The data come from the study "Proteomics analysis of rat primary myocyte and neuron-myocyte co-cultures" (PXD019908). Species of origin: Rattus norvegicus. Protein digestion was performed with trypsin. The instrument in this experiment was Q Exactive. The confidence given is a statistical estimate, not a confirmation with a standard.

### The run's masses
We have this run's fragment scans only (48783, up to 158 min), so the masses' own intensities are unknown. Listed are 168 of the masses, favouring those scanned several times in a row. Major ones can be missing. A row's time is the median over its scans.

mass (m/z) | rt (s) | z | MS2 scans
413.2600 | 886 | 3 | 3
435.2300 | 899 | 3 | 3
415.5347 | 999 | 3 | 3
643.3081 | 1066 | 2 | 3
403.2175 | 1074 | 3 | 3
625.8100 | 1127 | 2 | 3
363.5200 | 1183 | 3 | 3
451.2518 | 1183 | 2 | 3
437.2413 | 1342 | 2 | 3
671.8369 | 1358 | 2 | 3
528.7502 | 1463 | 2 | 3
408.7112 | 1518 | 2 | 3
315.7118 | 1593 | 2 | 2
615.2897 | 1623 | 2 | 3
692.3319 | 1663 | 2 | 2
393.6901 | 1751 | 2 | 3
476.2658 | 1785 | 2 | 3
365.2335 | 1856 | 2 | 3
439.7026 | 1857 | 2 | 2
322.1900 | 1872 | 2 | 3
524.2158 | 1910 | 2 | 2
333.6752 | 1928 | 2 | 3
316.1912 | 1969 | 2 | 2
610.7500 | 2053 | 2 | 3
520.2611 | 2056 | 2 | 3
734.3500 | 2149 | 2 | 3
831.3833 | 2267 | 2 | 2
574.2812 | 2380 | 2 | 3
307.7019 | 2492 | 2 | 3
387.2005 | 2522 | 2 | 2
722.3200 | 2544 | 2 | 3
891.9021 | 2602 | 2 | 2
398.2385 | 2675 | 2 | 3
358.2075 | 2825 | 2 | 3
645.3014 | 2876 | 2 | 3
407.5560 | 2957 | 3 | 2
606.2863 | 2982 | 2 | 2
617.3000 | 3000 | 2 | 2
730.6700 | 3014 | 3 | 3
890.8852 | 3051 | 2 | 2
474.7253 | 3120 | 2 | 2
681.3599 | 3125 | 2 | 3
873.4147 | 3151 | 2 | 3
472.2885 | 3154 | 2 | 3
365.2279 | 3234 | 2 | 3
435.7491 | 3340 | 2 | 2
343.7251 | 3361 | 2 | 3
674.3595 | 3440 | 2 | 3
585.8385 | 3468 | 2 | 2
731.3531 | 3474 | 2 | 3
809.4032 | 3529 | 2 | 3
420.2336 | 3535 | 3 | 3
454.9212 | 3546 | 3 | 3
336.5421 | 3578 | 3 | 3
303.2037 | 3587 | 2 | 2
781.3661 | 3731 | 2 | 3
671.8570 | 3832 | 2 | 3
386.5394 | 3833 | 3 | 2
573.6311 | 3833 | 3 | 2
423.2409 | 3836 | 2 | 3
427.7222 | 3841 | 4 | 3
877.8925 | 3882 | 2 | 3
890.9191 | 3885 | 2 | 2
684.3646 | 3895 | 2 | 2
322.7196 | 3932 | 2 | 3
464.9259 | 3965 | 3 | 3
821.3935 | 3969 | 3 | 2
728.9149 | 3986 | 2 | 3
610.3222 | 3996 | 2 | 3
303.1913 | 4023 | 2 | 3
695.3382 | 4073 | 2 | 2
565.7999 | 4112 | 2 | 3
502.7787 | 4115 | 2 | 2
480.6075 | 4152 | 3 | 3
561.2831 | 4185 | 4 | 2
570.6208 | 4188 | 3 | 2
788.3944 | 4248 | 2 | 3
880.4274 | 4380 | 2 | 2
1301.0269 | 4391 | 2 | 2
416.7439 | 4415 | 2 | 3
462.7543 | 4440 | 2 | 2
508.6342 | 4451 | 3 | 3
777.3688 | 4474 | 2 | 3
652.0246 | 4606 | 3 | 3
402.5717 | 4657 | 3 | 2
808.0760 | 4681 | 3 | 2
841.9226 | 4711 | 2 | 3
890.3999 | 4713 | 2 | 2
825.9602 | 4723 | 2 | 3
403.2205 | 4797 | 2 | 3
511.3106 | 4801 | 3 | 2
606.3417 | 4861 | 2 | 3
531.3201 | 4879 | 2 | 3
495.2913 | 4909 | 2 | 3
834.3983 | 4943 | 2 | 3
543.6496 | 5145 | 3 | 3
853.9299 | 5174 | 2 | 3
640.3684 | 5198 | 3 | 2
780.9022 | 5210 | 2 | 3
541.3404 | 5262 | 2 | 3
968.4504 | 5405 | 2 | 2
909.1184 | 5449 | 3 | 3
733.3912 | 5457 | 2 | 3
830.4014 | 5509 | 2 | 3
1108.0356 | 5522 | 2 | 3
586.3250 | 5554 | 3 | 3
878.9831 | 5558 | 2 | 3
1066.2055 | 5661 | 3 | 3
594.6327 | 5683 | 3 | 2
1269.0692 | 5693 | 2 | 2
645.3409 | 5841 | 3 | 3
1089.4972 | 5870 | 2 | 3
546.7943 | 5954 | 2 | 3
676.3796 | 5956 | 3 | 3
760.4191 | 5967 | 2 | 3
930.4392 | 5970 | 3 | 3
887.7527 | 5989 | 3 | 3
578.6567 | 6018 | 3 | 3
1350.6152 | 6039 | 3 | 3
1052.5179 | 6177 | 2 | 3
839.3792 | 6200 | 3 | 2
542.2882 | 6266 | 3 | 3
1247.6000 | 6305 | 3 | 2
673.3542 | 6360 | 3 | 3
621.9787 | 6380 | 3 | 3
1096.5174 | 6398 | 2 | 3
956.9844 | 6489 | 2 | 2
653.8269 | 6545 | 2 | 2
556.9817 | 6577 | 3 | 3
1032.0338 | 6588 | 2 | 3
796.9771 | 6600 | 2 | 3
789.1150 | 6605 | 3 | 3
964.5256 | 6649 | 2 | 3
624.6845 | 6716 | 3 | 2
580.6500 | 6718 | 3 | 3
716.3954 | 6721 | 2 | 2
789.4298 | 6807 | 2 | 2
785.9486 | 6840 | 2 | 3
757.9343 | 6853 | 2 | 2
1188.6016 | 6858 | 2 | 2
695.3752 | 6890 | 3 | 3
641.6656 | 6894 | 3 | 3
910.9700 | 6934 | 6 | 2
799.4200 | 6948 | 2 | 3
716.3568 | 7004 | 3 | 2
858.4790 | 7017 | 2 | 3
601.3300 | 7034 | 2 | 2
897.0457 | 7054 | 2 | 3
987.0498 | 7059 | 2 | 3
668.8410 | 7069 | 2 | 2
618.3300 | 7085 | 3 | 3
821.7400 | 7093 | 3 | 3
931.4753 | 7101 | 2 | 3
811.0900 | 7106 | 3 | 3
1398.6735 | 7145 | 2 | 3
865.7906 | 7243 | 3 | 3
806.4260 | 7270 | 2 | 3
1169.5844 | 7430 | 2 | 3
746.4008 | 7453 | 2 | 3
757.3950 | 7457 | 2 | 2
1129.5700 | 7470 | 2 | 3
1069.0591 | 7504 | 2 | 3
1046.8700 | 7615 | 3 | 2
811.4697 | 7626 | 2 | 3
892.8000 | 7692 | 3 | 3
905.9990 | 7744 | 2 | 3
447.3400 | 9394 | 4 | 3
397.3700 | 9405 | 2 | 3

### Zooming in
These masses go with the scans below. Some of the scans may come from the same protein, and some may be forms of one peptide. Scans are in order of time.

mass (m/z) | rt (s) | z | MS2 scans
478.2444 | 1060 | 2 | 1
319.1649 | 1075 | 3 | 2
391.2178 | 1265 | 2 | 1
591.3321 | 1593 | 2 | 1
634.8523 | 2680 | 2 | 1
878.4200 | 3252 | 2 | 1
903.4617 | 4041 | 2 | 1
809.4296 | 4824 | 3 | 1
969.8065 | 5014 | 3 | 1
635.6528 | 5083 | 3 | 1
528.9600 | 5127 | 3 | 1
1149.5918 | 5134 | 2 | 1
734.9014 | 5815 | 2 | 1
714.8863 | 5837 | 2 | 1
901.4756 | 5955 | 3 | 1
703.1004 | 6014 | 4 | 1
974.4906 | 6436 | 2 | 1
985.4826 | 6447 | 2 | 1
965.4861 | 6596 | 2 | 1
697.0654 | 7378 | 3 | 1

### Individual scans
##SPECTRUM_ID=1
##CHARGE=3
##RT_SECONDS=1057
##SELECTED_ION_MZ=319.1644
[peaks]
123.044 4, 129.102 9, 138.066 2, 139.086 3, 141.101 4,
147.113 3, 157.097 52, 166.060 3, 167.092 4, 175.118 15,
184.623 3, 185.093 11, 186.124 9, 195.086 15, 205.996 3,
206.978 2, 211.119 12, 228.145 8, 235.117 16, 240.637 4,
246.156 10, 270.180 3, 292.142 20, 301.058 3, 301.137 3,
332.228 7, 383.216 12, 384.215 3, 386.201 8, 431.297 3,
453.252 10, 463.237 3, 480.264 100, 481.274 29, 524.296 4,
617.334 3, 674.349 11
Leading candidate: SPPGHPHAR (99%)
Source protein: Palladin (Palld, P0C5E3)
Assigned peaks:
175.118 → y_1+ +R
246.156 → y_2+ +A
383.216 → y_3+ +H
480.264 → y_4+ +P
240.637 → y_4++
617.334 → y_5+ +H
674.349 → y_6+ +G
386.201 → y_7++ +P
185.093 → b_2+ +SP
228.145 → y_2-H2O+
463.237 → y_4-NH3+
157.097 → a_2+
167.092 → GH-CO internal
195.086 → GH internal
235.117 → HP internal
292.142 → PGH internal

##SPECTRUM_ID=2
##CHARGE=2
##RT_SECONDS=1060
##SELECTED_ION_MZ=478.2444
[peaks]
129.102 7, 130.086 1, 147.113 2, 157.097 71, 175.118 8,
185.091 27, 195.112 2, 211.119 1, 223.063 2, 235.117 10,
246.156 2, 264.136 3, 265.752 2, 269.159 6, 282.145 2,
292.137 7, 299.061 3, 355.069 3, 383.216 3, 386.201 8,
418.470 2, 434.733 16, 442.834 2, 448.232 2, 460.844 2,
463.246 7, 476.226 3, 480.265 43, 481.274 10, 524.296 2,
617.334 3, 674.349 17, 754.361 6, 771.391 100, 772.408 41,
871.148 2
Same neutral mass as scan 1, in a different charge state and at about the same time. The peaks in common include scan 1's b_2+, y_1+, y_2+, y_3+, y_4+, y_5+, y_6+ and y_7++.
Leading candidate: SPPGHPHAR (99%)
Source protein: Palladin (Palld, P0C5E3)
Assigned peaks:
175.118 → y_1+ +R
246.156 → y_2+ +A
383.216 → y_3+ +H
480.265 → y_4+ +P
617.334 → y_5+ +H
674.349 → y_6+ +G
771.391 → y_7+ +P
386.201 → y_7++
434.733 → y_8++ +P
185.091 → b_2+ +SP
282.145 → b_3+ +P
476.226 → b_5+ +GH
463.246 → y_4-NH3+
754.361 → y_7-NH3+
264.136 → b_3-H2O+
157.097 → a_2+
448.232 → a_5+
195.112 → PP internal
235.117 → HP internal

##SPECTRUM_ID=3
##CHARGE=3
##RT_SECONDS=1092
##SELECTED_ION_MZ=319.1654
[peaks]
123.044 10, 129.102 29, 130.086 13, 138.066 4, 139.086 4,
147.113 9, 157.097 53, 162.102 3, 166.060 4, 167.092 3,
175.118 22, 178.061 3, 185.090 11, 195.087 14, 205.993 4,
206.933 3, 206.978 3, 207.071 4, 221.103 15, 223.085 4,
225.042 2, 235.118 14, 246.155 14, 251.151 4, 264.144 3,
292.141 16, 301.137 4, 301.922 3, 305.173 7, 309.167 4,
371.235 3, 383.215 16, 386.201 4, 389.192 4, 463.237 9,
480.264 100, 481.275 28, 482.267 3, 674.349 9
Same neutral mass as scan 2, at another charge. Shared peaks include scan 2's b_2+, y_1+, y_2+, y_3+, y_4+, y_6+ and y_7++.
Leading candidate: SPPGHPHAR (99%)
Source protein: Palladin (Palld, P0C5E3)
Assigned peaks:
175.118 → y_1+ +R
246.155 → y_2+ +A
383.215 → y_3+ +H
480.264 → y_4+ +P
309.167 → y_5++ +H
674.349 → y_6+ +G
386.201 → y_7++ +P
185.090 → b_2+ +SP
463.237 → y_4-NH3+
157.097 → a_2+
167.092 → GH-CO internal
195.087 → GH internal
235.118 → HP internal
292.141 → PGH internal
389.192 → PPGH internal

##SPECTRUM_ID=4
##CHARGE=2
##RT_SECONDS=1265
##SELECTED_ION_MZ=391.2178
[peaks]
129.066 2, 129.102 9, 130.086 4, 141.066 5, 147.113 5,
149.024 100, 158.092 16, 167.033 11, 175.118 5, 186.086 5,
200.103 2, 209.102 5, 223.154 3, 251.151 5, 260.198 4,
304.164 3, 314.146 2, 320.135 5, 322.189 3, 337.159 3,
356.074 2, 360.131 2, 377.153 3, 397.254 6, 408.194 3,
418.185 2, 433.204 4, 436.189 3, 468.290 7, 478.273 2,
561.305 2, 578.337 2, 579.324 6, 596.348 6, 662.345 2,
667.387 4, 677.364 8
Leading candidate: NAQAHLK (99%)
Source protein: Myosin-6 (Myh6, P02563)
Assigned peaks:
147.113 → y_1+ +K
260.198 → y_2+ +L
397.254 → y_3+ +H
468.290 → y_4+ +A
596.348 → y_5+ +Q
667.387 → y_6+ +A
186.086 → b_2+ +NA
314.146 → b_3+ +Q
129.102 → y_1-H2O+
130.086 → y_1-NH3+
579.324 → y_5-NH3+
158.092 → a_2+
322.189 → AHL internal
337.159 → QAH internal

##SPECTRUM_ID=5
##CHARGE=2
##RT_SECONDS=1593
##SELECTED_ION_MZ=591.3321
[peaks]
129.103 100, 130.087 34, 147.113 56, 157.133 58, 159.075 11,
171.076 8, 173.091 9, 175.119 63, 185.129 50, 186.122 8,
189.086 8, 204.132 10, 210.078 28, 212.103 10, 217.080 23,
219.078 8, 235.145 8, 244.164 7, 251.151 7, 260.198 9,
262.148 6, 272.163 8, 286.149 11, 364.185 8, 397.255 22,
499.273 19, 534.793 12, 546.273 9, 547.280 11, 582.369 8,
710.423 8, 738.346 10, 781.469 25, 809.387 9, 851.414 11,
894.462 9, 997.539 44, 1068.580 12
Leading candidate: IASEAQK(+57.02)HLK (75%)
Source protein: Myosin-6 (Myh6, P02563), if the peptide is right
Assigned peaks:
147.113 → y_1+ +K
260.198 → y_2+ +L
397.255 → y_3+ +H
582.369 → y_4+ +K(+57.02)
710.423 → y_5+ +Q
781.469 → y_6+ +A
997.539 → y_8+ +SE
499.273 → y_8++
1068.580 → y_9+ +A
534.793 → y_9++
185.129 → b_2+ +IA
272.163 → b_3+ +S
129.103 → y_1-H2O+
130.087 → y_1-NH3+
157.133 → a_2+
244.164 → a_3+
159.075 → AS internal
189.086 → SE-CO internal
217.080 → SE internal
251.151 → HL internal

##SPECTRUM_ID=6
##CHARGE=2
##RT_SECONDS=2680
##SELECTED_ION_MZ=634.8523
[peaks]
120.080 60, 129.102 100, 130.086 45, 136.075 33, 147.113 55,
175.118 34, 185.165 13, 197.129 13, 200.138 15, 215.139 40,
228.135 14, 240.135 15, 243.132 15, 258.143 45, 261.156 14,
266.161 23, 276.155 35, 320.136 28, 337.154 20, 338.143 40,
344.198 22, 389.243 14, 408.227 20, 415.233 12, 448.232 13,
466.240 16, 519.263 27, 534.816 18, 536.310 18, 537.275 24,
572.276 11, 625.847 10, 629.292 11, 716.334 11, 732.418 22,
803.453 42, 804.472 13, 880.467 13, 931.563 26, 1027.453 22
Leading candidate: EAHKAPVFIEK (99%)
Source protein: Palladin (Palld, P0C5E3)
Assigned peaks:
147.113 → y_1+ +K
276.155 → y_2+ +E
389.243 → y_3+ +I
536.310 → y_4+ +F
732.418 → y_6+ +PV
803.453 → y_7+ +A
931.563 → y_8+ +K
534.816 → y_9++ +H
338.143 → b_3+ +EAH
466.240 → b_4+ +K
537.275 → b_5+ +A
880.467 → b_8+ +PVF
129.102 → y_1-H2O+
130.086 → y_1-NH3+
258.143 → y_2-H2O+
320.136 → b_3-H2O+
448.232 → b_4-H2O+
519.263 → b_5-H2O+
625.847 → precursor-H2O++
197.129 → PV internal
200.138 → KA internal
215.139 → IE-CO internal
243.132 → IE internal
266.161 → HK internal
344.198 → PVF internal
415.233 → APVF internal
120.080 → imm F

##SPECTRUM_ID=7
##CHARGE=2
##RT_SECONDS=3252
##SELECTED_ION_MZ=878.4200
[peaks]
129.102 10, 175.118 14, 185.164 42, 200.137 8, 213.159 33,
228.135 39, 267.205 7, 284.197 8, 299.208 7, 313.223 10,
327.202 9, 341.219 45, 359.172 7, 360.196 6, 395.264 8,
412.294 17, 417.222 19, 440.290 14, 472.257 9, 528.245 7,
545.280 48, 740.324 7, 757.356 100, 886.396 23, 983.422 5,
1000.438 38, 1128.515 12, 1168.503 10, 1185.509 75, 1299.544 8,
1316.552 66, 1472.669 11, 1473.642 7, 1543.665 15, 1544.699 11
Leading candidate: LVAGVMGQNEPDQGGQR (99%)
Source protein: 3-hydroxyacyl-CoA dehydrogenase type-2 (Hsd17b10, O70351)
Assigned peaks:
175.118 → y_1+ +R
360.196 → y_3+ +GQ
417.222 → y_4+ +G
545.280 → y_5+ +Q
757.356 → y_7+ +PD
886.396 → y_8+ +E
1000.438 → y_9+ +N
1128.515 → y_10+ +Q
1185.509 → y_11+ +G
1316.552 → y_12+ +M
1472.669 → y_14+ +GV
1543.665 → y_15+ +A
213.159 → b_2+ +LV
284.197 → b_3+ +A
341.219 → b_4+ +G
440.290 → b_5+ +V
528.245 → y_5-NH3+
740.324 → y_7-NH3+
983.422 → y_9-NH3+
1168.503 → y_11-NH3+
1299.544 → y_12-NH3+
185.164 → a_2+
313.223 → a_4+
228.135 → VAG internal
327.202 → VAGV internal
359.172 → AGVM internal

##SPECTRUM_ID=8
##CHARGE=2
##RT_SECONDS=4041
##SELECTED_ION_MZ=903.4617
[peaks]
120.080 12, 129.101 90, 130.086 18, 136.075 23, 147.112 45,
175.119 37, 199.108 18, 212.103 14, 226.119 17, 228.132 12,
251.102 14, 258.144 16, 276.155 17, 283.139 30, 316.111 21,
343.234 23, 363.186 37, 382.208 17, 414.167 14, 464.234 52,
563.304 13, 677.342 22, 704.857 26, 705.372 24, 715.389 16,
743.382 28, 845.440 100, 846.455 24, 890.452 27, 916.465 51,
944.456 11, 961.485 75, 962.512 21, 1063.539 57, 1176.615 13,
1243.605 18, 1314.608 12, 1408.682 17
Leading candidate: KLGGNC(+57.02)IFAPANVTSEK (99%)
Source protein: 3-hydroxyacyl-CoA dehydrogenase type-2 (Hsd17b10, O70351)
Assigned peaks:
147.112 → y_1+ +K
276.155 → y_2+ +E
363.186 → y_3+ +S
464.234 → y_4+ +T
563.304 → y_5+ +V
677.342 → y_6+ +N
845.440 → y_8+ +PA
916.465 → y_9+ +A
1063.539 → y_10+ +F
1176.615 → y_11+ +I
743.382 → b_7+
890.452 → b_8+ +F
961.485 → b_9+ +A
1243.605 → b_12+ +PAN
129.101 → y_1-H2O+
130.086 → y_1-NH3+
258.144 → y_2-H2O+
944.456 → b_9-NH3+
715.389 → a_7+
228.132 → LGG internal
283.139 → PAN internal
382.208 → PANV internal
120.080 → imm F

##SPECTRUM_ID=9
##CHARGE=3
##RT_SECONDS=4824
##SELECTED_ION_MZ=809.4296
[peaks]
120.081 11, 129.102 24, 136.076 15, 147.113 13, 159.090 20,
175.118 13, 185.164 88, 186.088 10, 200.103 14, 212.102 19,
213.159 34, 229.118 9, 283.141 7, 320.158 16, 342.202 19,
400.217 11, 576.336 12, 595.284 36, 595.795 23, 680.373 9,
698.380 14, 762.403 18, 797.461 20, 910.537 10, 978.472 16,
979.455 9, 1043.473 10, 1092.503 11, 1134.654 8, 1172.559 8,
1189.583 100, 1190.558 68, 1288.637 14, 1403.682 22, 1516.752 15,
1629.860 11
Leading candidate: LVGQGATAVLLDVPNSEGETEAKK (99%)
Source protein: 3-hydroxyacyl-CoA dehydrogenase type-2 (Hsd17b10, O70351)
Assigned peaks:
147.113 → y_1+ +K
576.336 → y_5+
762.403 → y_7+ +GE
978.472 → y_9+ +SE
1092.503 → y_10+ +N
1189.583 → y_11+ +P
595.284 → y_11++
1288.637 → y_12+ +V
1403.682 → y_13+ +D
1516.752 → y_14+ +L
1629.860 → y_15+ +L
213.159 → b_2+ +LV
698.380 → b_8+
797.461 → b_9+ +V
910.537 → b_10+ +L
129.102 → y_1-H2O+
1172.559 → y_11-NH3+
680.373 → b_8-H2O+
185.164 → a_2+
186.088 → GQ internal
212.102 → PN internal
229.118 → LD internal
342.202 → LLD internal

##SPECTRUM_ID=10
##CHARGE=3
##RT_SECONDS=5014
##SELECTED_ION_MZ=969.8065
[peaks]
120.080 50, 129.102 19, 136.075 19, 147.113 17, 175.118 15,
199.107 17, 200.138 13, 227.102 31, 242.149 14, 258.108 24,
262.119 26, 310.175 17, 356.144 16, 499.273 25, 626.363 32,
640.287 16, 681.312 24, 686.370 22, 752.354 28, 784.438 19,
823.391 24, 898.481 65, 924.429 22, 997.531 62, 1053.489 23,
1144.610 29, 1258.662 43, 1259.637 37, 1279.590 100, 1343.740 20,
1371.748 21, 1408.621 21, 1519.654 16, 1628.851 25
Leading candidate: RLLGADSANVFNIQEPEETAANQEYK (99%)
Source protein: Palladin (Palld, P0C5E3)
Assigned peaks:
147.113 → y_1+ +K
310.175 → y_2+ +Y
681.312 → y_5+ +NQE
752.354 → y_6+ +A
823.391 → y_7+ +A
924.429 → y_8+ +T
1053.489 → y_9+ +E
1279.590 → y_11+ +PE
640.287 → y_11++
1408.621 → y_12+ +E
626.363 → b_6+
784.438 → b_8+ +SA
898.481 → b_9+ +N
997.531 → b_10+ +V
499.273 → b_10++
1144.610 → b_11+ +F
1258.662 → b_12+ +N
1371.748 → b_13+ +I
686.370 → b_13++
1628.851 → b_15+ +QE
129.102 → y_1-H2O+
1519.654 → y_13-NH3+
1343.740 → a_13+
199.107 → EP-CO internal
227.102 → EP internal
242.149 → IQ internal
258.108 → QE internal
262.119 → FN internal
356.144 → EPE internal
120.080 → imm F
136.075 → imm Y

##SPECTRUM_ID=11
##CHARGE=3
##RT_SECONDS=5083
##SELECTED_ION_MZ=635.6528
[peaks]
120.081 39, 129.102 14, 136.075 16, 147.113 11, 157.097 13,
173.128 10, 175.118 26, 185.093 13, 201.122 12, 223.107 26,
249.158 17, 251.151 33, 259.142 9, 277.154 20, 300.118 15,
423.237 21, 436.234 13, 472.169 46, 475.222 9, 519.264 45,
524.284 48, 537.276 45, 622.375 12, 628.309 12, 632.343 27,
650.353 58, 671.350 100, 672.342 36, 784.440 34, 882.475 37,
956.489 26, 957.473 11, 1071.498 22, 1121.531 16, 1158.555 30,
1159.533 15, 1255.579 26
Leading candidate: IHGQTIPSDGDIFTFTR (99%)
Source protein: Aldehyde dehydrogenase 1A1 (Aldh1a1, P51647)
Assigned peaks:
175.118 → y_1+ +R
423.237 → y_3+ +FT
524.284 → y_4+ +T
671.350 → y_5+ +F
784.440 → y_6+ +I
956.489 → y_8+ +GD
1071.498 → y_9+ +D
1158.555 → y_10+ +S
1255.579 → y_11+ +P
628.309 → y_11++
251.151 → b_2+ +IH
436.234 → b_4+ +GQ
537.276 → b_5+ +T
650.353 → b_6+ +I
1121.531 → b_11+
259.142 → y_2-NH3+
519.264 → b_5-H2O+
632.343 → b_6-H2O+
157.097 → PS-CO internal
185.093 → PS internal
300.118 → PSD internal
472.169 → PSDGD internal
120.081 → imm F

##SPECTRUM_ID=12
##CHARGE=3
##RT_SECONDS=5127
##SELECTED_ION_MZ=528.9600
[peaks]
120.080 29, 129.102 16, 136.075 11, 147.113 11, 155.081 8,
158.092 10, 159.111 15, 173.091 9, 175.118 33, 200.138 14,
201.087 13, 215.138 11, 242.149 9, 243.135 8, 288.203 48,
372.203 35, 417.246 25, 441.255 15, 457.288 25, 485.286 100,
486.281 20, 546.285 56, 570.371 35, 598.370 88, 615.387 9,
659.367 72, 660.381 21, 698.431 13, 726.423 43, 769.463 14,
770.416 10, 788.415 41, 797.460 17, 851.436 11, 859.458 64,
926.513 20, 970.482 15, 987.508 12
Leading candidate: RNTLLQAELEELR (99%)
Source protein: Myosin-6 (Myh6, P02563)
Assigned peaks:
175.118 → y_1+ +R
288.203 → y_2+ +L
417.246 → y_3+ +E
546.285 → y_4+ +E
659.367 → y_5+ +L
788.415 → y_6+ +E
859.458 → y_7+ +A
987.508 → y_8+ +Q
372.203 → b_3+ +RNT
485.286 → b_4+ +L
598.370 → b_5+ +L
726.423 → b_6+ +Q
797.460 → b_7+ +A
926.513 → b_8+ +E
158.092 → y_1-NH3+
770.416 → y_6-H2O+
970.482 → y_8-NH3+
457.288 → a_4+
570.371 → a_5+
698.431 → a_6+
769.463 → a_7+
173.091 → AE-CO internal
201.087 → AE internal
215.138 → TL internal
242.149 → LQ internal
243.135 → EL internal

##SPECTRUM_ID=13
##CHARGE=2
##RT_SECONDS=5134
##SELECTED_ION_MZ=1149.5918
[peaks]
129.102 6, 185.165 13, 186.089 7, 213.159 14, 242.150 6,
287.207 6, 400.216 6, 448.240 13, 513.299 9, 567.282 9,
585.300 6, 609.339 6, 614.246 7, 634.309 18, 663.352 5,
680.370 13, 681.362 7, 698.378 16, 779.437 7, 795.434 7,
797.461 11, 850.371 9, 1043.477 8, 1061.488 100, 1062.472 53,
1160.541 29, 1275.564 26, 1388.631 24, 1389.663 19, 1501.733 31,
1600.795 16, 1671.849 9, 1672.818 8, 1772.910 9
Relative to scan 9, the neutral mass is about 128.10 Da lighter. Shared peaks include scan 9's b_2+, b_8+ and b_9+. Moved by the same mass: that scan's y_5+ to 448.240 (y_4+ here), y_7+ to 634.309 (y_6+ here), y_9+ to 850.371 (y_8+ here), y_11+ to 1061.488 (y_10+ here), y_12+ to 1160.541 (y_11+ here).
Leading candidate: LVGQGATAVLLDVPNSEGETEAK (99%)
Source protein: 3-hydroxyacyl-CoA dehydrogenase type-2 (Hsd17b10, O70351)
Assigned peaks:
448.240 → y_4+
634.309 → y_6+ +GE
850.371 → y_8+ +SE
1061.488 → y_10+ +PN
1160.541 → y_11+ +V
1275.564 → y_12+ +D
1388.631 → y_13+ +L
1501.733 → y_14+ +L
1600.795 → y_15+ +V
1671.849 → y_16+ +A
1772.910 → y_17+ +T
213.159 → b_2+ +LV
698.378 → b_8+
797.461 → b_9+ +V
129.102 → y_1-H2O+
1043.477 → y_10-H2O+
609.339 → b_7-H2O+
680.370 → b_8-H2O+
681.362 → b_8-NH3+
779.437 → b_9-H2O+
185.165 → a_2+
186.089 → GQ internal

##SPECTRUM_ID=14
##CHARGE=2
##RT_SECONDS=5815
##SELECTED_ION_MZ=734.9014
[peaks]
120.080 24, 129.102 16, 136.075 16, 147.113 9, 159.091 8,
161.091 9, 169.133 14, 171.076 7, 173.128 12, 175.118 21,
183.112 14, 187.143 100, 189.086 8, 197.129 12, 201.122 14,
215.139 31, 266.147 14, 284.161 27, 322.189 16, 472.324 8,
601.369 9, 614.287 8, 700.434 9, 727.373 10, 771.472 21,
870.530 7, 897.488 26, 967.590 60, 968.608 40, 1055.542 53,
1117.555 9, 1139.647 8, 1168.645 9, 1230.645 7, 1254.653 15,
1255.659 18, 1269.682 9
Leading candidate: TLDGDPVAVEALLR (99%)
Source protein: Cysteine sulfinic acid decarboxylase (Csad, Q64611)
Assigned peaks:
175.118 → y_1+ +R
472.324 → y_4+ +ALL
601.369 → y_5+ +E
700.434 → y_6+ +V
771.472 → y_7+ +A
870.530 → y_8+ +V
967.590 → y_9+ +P
1139.647 → y_11+ +GD
1254.653 → y_12+ +D
215.139 → b_2+ +TL
197.129 → b_2-H2O+
187.143 → a_2+
1255.659 → y_12+ isotope

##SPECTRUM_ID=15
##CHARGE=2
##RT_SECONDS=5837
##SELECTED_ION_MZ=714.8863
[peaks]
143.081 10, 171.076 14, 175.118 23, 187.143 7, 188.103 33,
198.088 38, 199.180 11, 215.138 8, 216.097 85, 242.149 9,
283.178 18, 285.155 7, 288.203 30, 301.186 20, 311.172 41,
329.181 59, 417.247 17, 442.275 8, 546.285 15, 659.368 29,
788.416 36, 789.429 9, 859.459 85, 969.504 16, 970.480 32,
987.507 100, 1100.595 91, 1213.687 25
Compared with scan 12, the neutral mass is about 156.10 Da lighter. Shared peaks include that scan's y_1+, y_2+, y_3+, y_4+, y_5+, y_6+, y_7+ and y_8+. Moved by the same mass: scan 12's b_3+ to 216.097 (b_2+ here), b_4+ to 329.181 (b_3+ here).
Leading candidate: NTLLQAELEELR (99%)
Source protein: Myosin-6 (Myh6, P02563)
Assigned peaks:
175.118 → y_1+ +R
288.203 → y_2+ +L
417.247 → y_3+ +E
546.285 → y_4+ +E
659.368 → y_5+ +L
788.416 → y_6+ +E
859.459 → y_7+ +A
987.507 → y_8+ +Q
1100.595 → y_9+ +L
1213.687 → y_10+ +L
216.097 → b_2+ +NT
329.181 → b_3+ +L
969.504 → y_8-H2O+
970.480 → y_8-NH3+
198.088 → b_2-H2O+
311.172 → b_3-H2O+
188.103 → a_2+
301.186 → a_3+
187.143 → TL-CO internal
215.138 → TL internal
242.149 → LQ internal

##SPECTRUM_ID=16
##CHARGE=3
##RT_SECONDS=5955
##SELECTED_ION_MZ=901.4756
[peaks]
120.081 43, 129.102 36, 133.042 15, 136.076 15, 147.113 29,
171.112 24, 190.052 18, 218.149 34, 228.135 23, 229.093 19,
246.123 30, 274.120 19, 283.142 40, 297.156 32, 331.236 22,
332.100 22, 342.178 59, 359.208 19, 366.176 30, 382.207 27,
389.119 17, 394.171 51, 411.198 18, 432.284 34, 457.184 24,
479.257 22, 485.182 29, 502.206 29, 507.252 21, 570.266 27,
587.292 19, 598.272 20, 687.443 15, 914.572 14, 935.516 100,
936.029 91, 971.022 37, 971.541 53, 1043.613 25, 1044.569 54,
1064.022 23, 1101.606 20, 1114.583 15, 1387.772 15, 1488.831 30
Leading candidate: LGGNC(+57.02)IFAPANVTSEKEVQAALTLAK (99%)
Source protein: 3-hydroxyacyl-CoA dehydrogenase type-2 (Hsd17b10, O70351)
Assigned peaks:
147.113 → y_1+ +K
218.149 → y_2+ +A
331.236 → y_3+ +L
432.284 → y_4+ +T
687.443 → y_7+ +AAL
914.572 → y_9+ +VQ
1043.613 → y_10+ +E
1387.772 → y_13+ +SEK
1488.831 → y_14+ +T
935.516 → y_18++
971.022 → y_19++ +A
1044.569 → y_20++ +F
171.112 → b_2+ +LG
228.135 → b_3+ +G
342.178 → b_4+ +N
502.206 → b_5+ +C(+57.02)
129.102 → y_1-H2O+
485.182 → b_5-NH3+
598.272 → b_6-NH3+
229.093 → GGN internal
274.120 → C(+57.02)I internal
283.142 → PAN internal
332.100 → GNC(+57.02) internal
382.207 → PANV internal
120.081 → imm F
133.042 → imm C(cam)

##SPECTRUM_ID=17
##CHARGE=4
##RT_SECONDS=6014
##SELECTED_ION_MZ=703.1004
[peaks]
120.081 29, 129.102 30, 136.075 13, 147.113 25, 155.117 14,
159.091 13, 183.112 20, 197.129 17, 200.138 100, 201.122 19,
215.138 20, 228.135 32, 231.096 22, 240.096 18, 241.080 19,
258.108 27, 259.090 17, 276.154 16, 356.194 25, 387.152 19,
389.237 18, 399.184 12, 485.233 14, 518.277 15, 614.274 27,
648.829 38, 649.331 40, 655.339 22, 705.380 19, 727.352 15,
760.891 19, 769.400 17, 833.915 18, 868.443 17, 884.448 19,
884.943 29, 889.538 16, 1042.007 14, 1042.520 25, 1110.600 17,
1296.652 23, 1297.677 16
Leading candidate: NLQEEISDLTEQLGEGGKNVHELEK (99%)
Source protein: Myosin-6 (Myh6, P02563)
Assigned peaks:
147.113 → y_1+ +K
276.154 → y_2+ +E
389.237 → y_3+ +L
518.277 → y_4+ +E
655.339 → y_5+ +H
868.443 → y_7+ +NV
1110.600 → y_10+ +GGK
1296.652 → y_12+ +GE
648.829 → y_12++
705.380 → y_13++ +L
769.400 → y_14++ +Q
833.915 → y_15++ +E
884.448 → y_16++ +T
1042.007 → y_19++ +SDL
228.135 → b_2+ +NL
356.194 → b_3+ +Q
485.233 → b_4+ +E
614.274 → b_5+ +E
727.352 → b_6+ +I
1042.520 → b_9+ +SDL
129.102 → y_1-H2O+
760.891 → y_14-NH3++
200.138 → a_2+
183.112 → IS-H2O internal
197.129 → LT-H2O internal
201.122 → IS internal
215.138 → LT internal
231.096 → TE internal
240.096 → QE-H2O internal
241.080 → EE-H2O internal
258.108 → QE internal
259.090 → EE internal
387.152 → QEE internal
649.331 → y_12++ isotope
884.943 → y_16++ isotope

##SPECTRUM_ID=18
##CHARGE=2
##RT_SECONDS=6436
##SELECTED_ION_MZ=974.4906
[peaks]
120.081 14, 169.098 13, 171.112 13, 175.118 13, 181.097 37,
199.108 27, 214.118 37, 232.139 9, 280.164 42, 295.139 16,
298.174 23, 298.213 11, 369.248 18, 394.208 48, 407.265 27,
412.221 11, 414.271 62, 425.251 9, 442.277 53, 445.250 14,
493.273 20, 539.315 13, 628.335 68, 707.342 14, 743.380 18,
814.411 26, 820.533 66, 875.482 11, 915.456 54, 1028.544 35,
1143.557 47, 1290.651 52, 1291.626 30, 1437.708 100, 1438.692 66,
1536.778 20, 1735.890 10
Leading candidate: VNPTVFFDITADGEPLGR (99%)
Source protein: Peptidyl-prolyl cis-trans isomerase A (Ppia, P10111)
Assigned peaks:
175.118 → y_1+ +R
232.139 → y_2+ +G
442.277 → y_4+ +PL
628.335 → y_6+ +GE
743.380 → y_7+ +D
814.411 → y_8+ +A
915.456 → y_9+ +T
1028.544 → y_10+ +I
1143.557 → y_11+ +D
1290.651 → y_12+ +F
1437.708 → y_13+ +F
1536.778 → y_14+ +V
214.118 → b_2+ +VN
412.221 → b_4+ +PT
425.251 → y_4-NH3+
394.208 → b_4-H2O+
493.273 → b_5-H2O+
171.112 → LG internal
181.097 → PT-H2O internal
199.108 → PT internal
445.250 → PTVF internal
707.342 → PTVFFD internal
120.081 → imm F

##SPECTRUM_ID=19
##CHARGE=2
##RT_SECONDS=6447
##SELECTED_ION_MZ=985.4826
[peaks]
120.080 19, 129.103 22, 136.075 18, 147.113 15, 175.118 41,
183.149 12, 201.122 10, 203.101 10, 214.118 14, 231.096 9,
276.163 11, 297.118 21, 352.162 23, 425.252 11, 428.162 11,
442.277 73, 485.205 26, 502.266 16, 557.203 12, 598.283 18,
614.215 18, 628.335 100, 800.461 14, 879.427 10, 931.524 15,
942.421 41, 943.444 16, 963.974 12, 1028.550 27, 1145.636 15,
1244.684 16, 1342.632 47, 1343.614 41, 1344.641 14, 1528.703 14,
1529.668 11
Leading candidate: VNPTVFFDITADGEPLGR, carrying a sodium ion in place of a proton (+21.982 Da) at an undetermined site (25%)
Source protein: Peptidyl-prolyl cis-trans isomerase A (Ppia, P10111), if the peptide is right
Assigned peaks:
175.118 → y_1+ +R
442.277 → y_4+ +PLG
628.335 → y_6+ +GE
1028.550 → y_10+
214.118 → b_2+ +VN
942.421 → b_8+
1342.632 → b_12+
1528.703 → b_14+ +GE
425.252 → y_4-NH3+
201.122 → TV internal
120.080 → imm F

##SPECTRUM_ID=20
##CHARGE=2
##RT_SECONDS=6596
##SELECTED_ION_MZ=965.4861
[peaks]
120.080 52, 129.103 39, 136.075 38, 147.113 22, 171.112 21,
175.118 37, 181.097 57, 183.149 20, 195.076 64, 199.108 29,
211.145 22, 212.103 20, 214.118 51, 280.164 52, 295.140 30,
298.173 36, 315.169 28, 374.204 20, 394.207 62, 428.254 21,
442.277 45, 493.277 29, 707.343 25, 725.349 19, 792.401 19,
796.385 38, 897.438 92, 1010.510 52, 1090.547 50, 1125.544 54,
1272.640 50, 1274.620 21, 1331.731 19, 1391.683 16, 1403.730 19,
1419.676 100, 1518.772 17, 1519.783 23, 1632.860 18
Compared with scan 18, this peptide measures about 18.01 Da lighter. Recurring here: scan 18's b_2+, y_1+ and y_4+. Shifted by that mass: that scan's y_8+ to 796.385, y_9+ to 897.438, y_11+ to 1125.544, y_12+ to 1272.640, y_13+ to 1419.676.
Leading candidate: VNPTVFFDITAD(-18.01)GEPLGR (80%) / VNPTVFFDITADGE(-18.01)PLGR (5%)
Positional isomers that this scan does not fully resolve.
Source protein: Peptidyl-prolyl cis-trans isomerase A (Ppia, P10111)
Assigned peaks (top candidate):
175.118 → y_1+ +R
442.277 → y_4+ +PLG
725.349 → y_7+ +D(-18.01)GE
796.385 → y_8+ +A
897.438 → y_9+ +T
1010.510 → y_10+ +I
1125.544 → y_11+ +D
1272.640 → y_12+ +F
1419.676 → y_13+ +F
1518.772 → y_14+ +V
214.118 → b_2+ +VN
707.343 → y_7-H2O+
394.207 → b_4-H2O+
493.277 → b_5-H2O+
171.112 → LG internal
181.097 → PT-H2O internal
183.149 → PL-CO internal
199.108 → PT internal
211.145 → PL internal
212.103 → NP internal
280.164 → PTV-H2O internal
295.140 → FF internal
298.173 → PTV internal
120.080 → imm F
1519.783 → y_14+ isotope

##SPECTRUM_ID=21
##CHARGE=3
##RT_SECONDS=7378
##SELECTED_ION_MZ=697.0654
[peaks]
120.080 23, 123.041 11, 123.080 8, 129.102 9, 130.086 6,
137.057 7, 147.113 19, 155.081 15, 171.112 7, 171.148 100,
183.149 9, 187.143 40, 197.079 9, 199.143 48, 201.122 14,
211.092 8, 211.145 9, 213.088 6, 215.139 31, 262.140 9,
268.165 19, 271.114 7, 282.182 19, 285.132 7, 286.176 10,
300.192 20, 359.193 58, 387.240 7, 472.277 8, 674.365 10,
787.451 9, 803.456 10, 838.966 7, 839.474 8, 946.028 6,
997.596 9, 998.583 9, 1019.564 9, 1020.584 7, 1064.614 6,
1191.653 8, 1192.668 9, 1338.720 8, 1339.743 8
Leading candidate: none found

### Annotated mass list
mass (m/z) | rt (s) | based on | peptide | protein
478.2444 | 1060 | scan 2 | SPPGHPHAR | Palld
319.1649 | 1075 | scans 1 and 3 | SPPGHPHAR | Palld
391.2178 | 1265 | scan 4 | NAQAHLK | Myh6
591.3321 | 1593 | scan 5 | IASEAQK(+57.02)HLK (uncertain) | Myh6, if the peptide is right
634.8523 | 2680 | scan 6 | EAHKAPVFIEK | Palld
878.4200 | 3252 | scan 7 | LVAGVMGQNEPDQGGQR | Hsd17b10
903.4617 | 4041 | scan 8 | KLGGNC(+57.02)IFAPANVTSEK | Hsd17b10
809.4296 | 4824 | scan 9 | LVGQGATAVLLDVPNSEGETEAKK | Hsd17b10
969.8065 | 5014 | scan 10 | RLLGADSANVFNIQEPEETAANQEYK | Palld
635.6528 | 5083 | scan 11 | IHGQTIPSDGDIFTFTR | Aldh1a1
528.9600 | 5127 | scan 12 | RNTLLQAELEELR | Myh6
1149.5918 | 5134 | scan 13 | LVGQGATAVLLDVPNSEGETEAK | Hsd17b10
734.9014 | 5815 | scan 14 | TLDGDPVAVEALLR | Csad
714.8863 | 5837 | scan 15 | NTLLQAELEELR | Myh6
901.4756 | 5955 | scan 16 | LGGNC(+57.02)IFAPANVTSEKEVQAALTLAK | Hsd17b10
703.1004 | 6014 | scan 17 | NLQEEISDLTEQLGEGGKNVHELEK | Myh6
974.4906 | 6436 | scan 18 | VNPTVFFDITADGEPLGR | Ppia
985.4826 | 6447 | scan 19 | VNPTVFFDITADGEPLGR, carrying a sodium ion in place of a proton (+21.982 Da) at an undetermined site (only a guess) | Ppia, if the peptide is right
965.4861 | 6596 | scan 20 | VNPTVFFDITAD(-18.01)GEPLGR (site uncertain) | Ppia
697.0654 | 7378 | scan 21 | unknown | -

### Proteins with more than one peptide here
- Scans 1, 2, 3, 6 and 10: 3 peptides of Palladin (Palld, P0C5E3). These scans cover residues 212-237, 381-389 and 506-516 of its 603 residues.
- Scans 4, 12, 15 and 17: 4 peptides of Myosin-6 (Myh6, P02563). These scans cover residues 1505-1529, 1646-1652 and 1678-1690 of its 1938 residues. Scan 5 may belong here too.
- Scans 7, 8, 9, 13 and 16: 5 peptides of 3-hydroxyacyl-CoA dehydrogenase type-2 (Hsd17b10, O70351). These scans cover residues 30-79 and 131-147 of its 261 residues.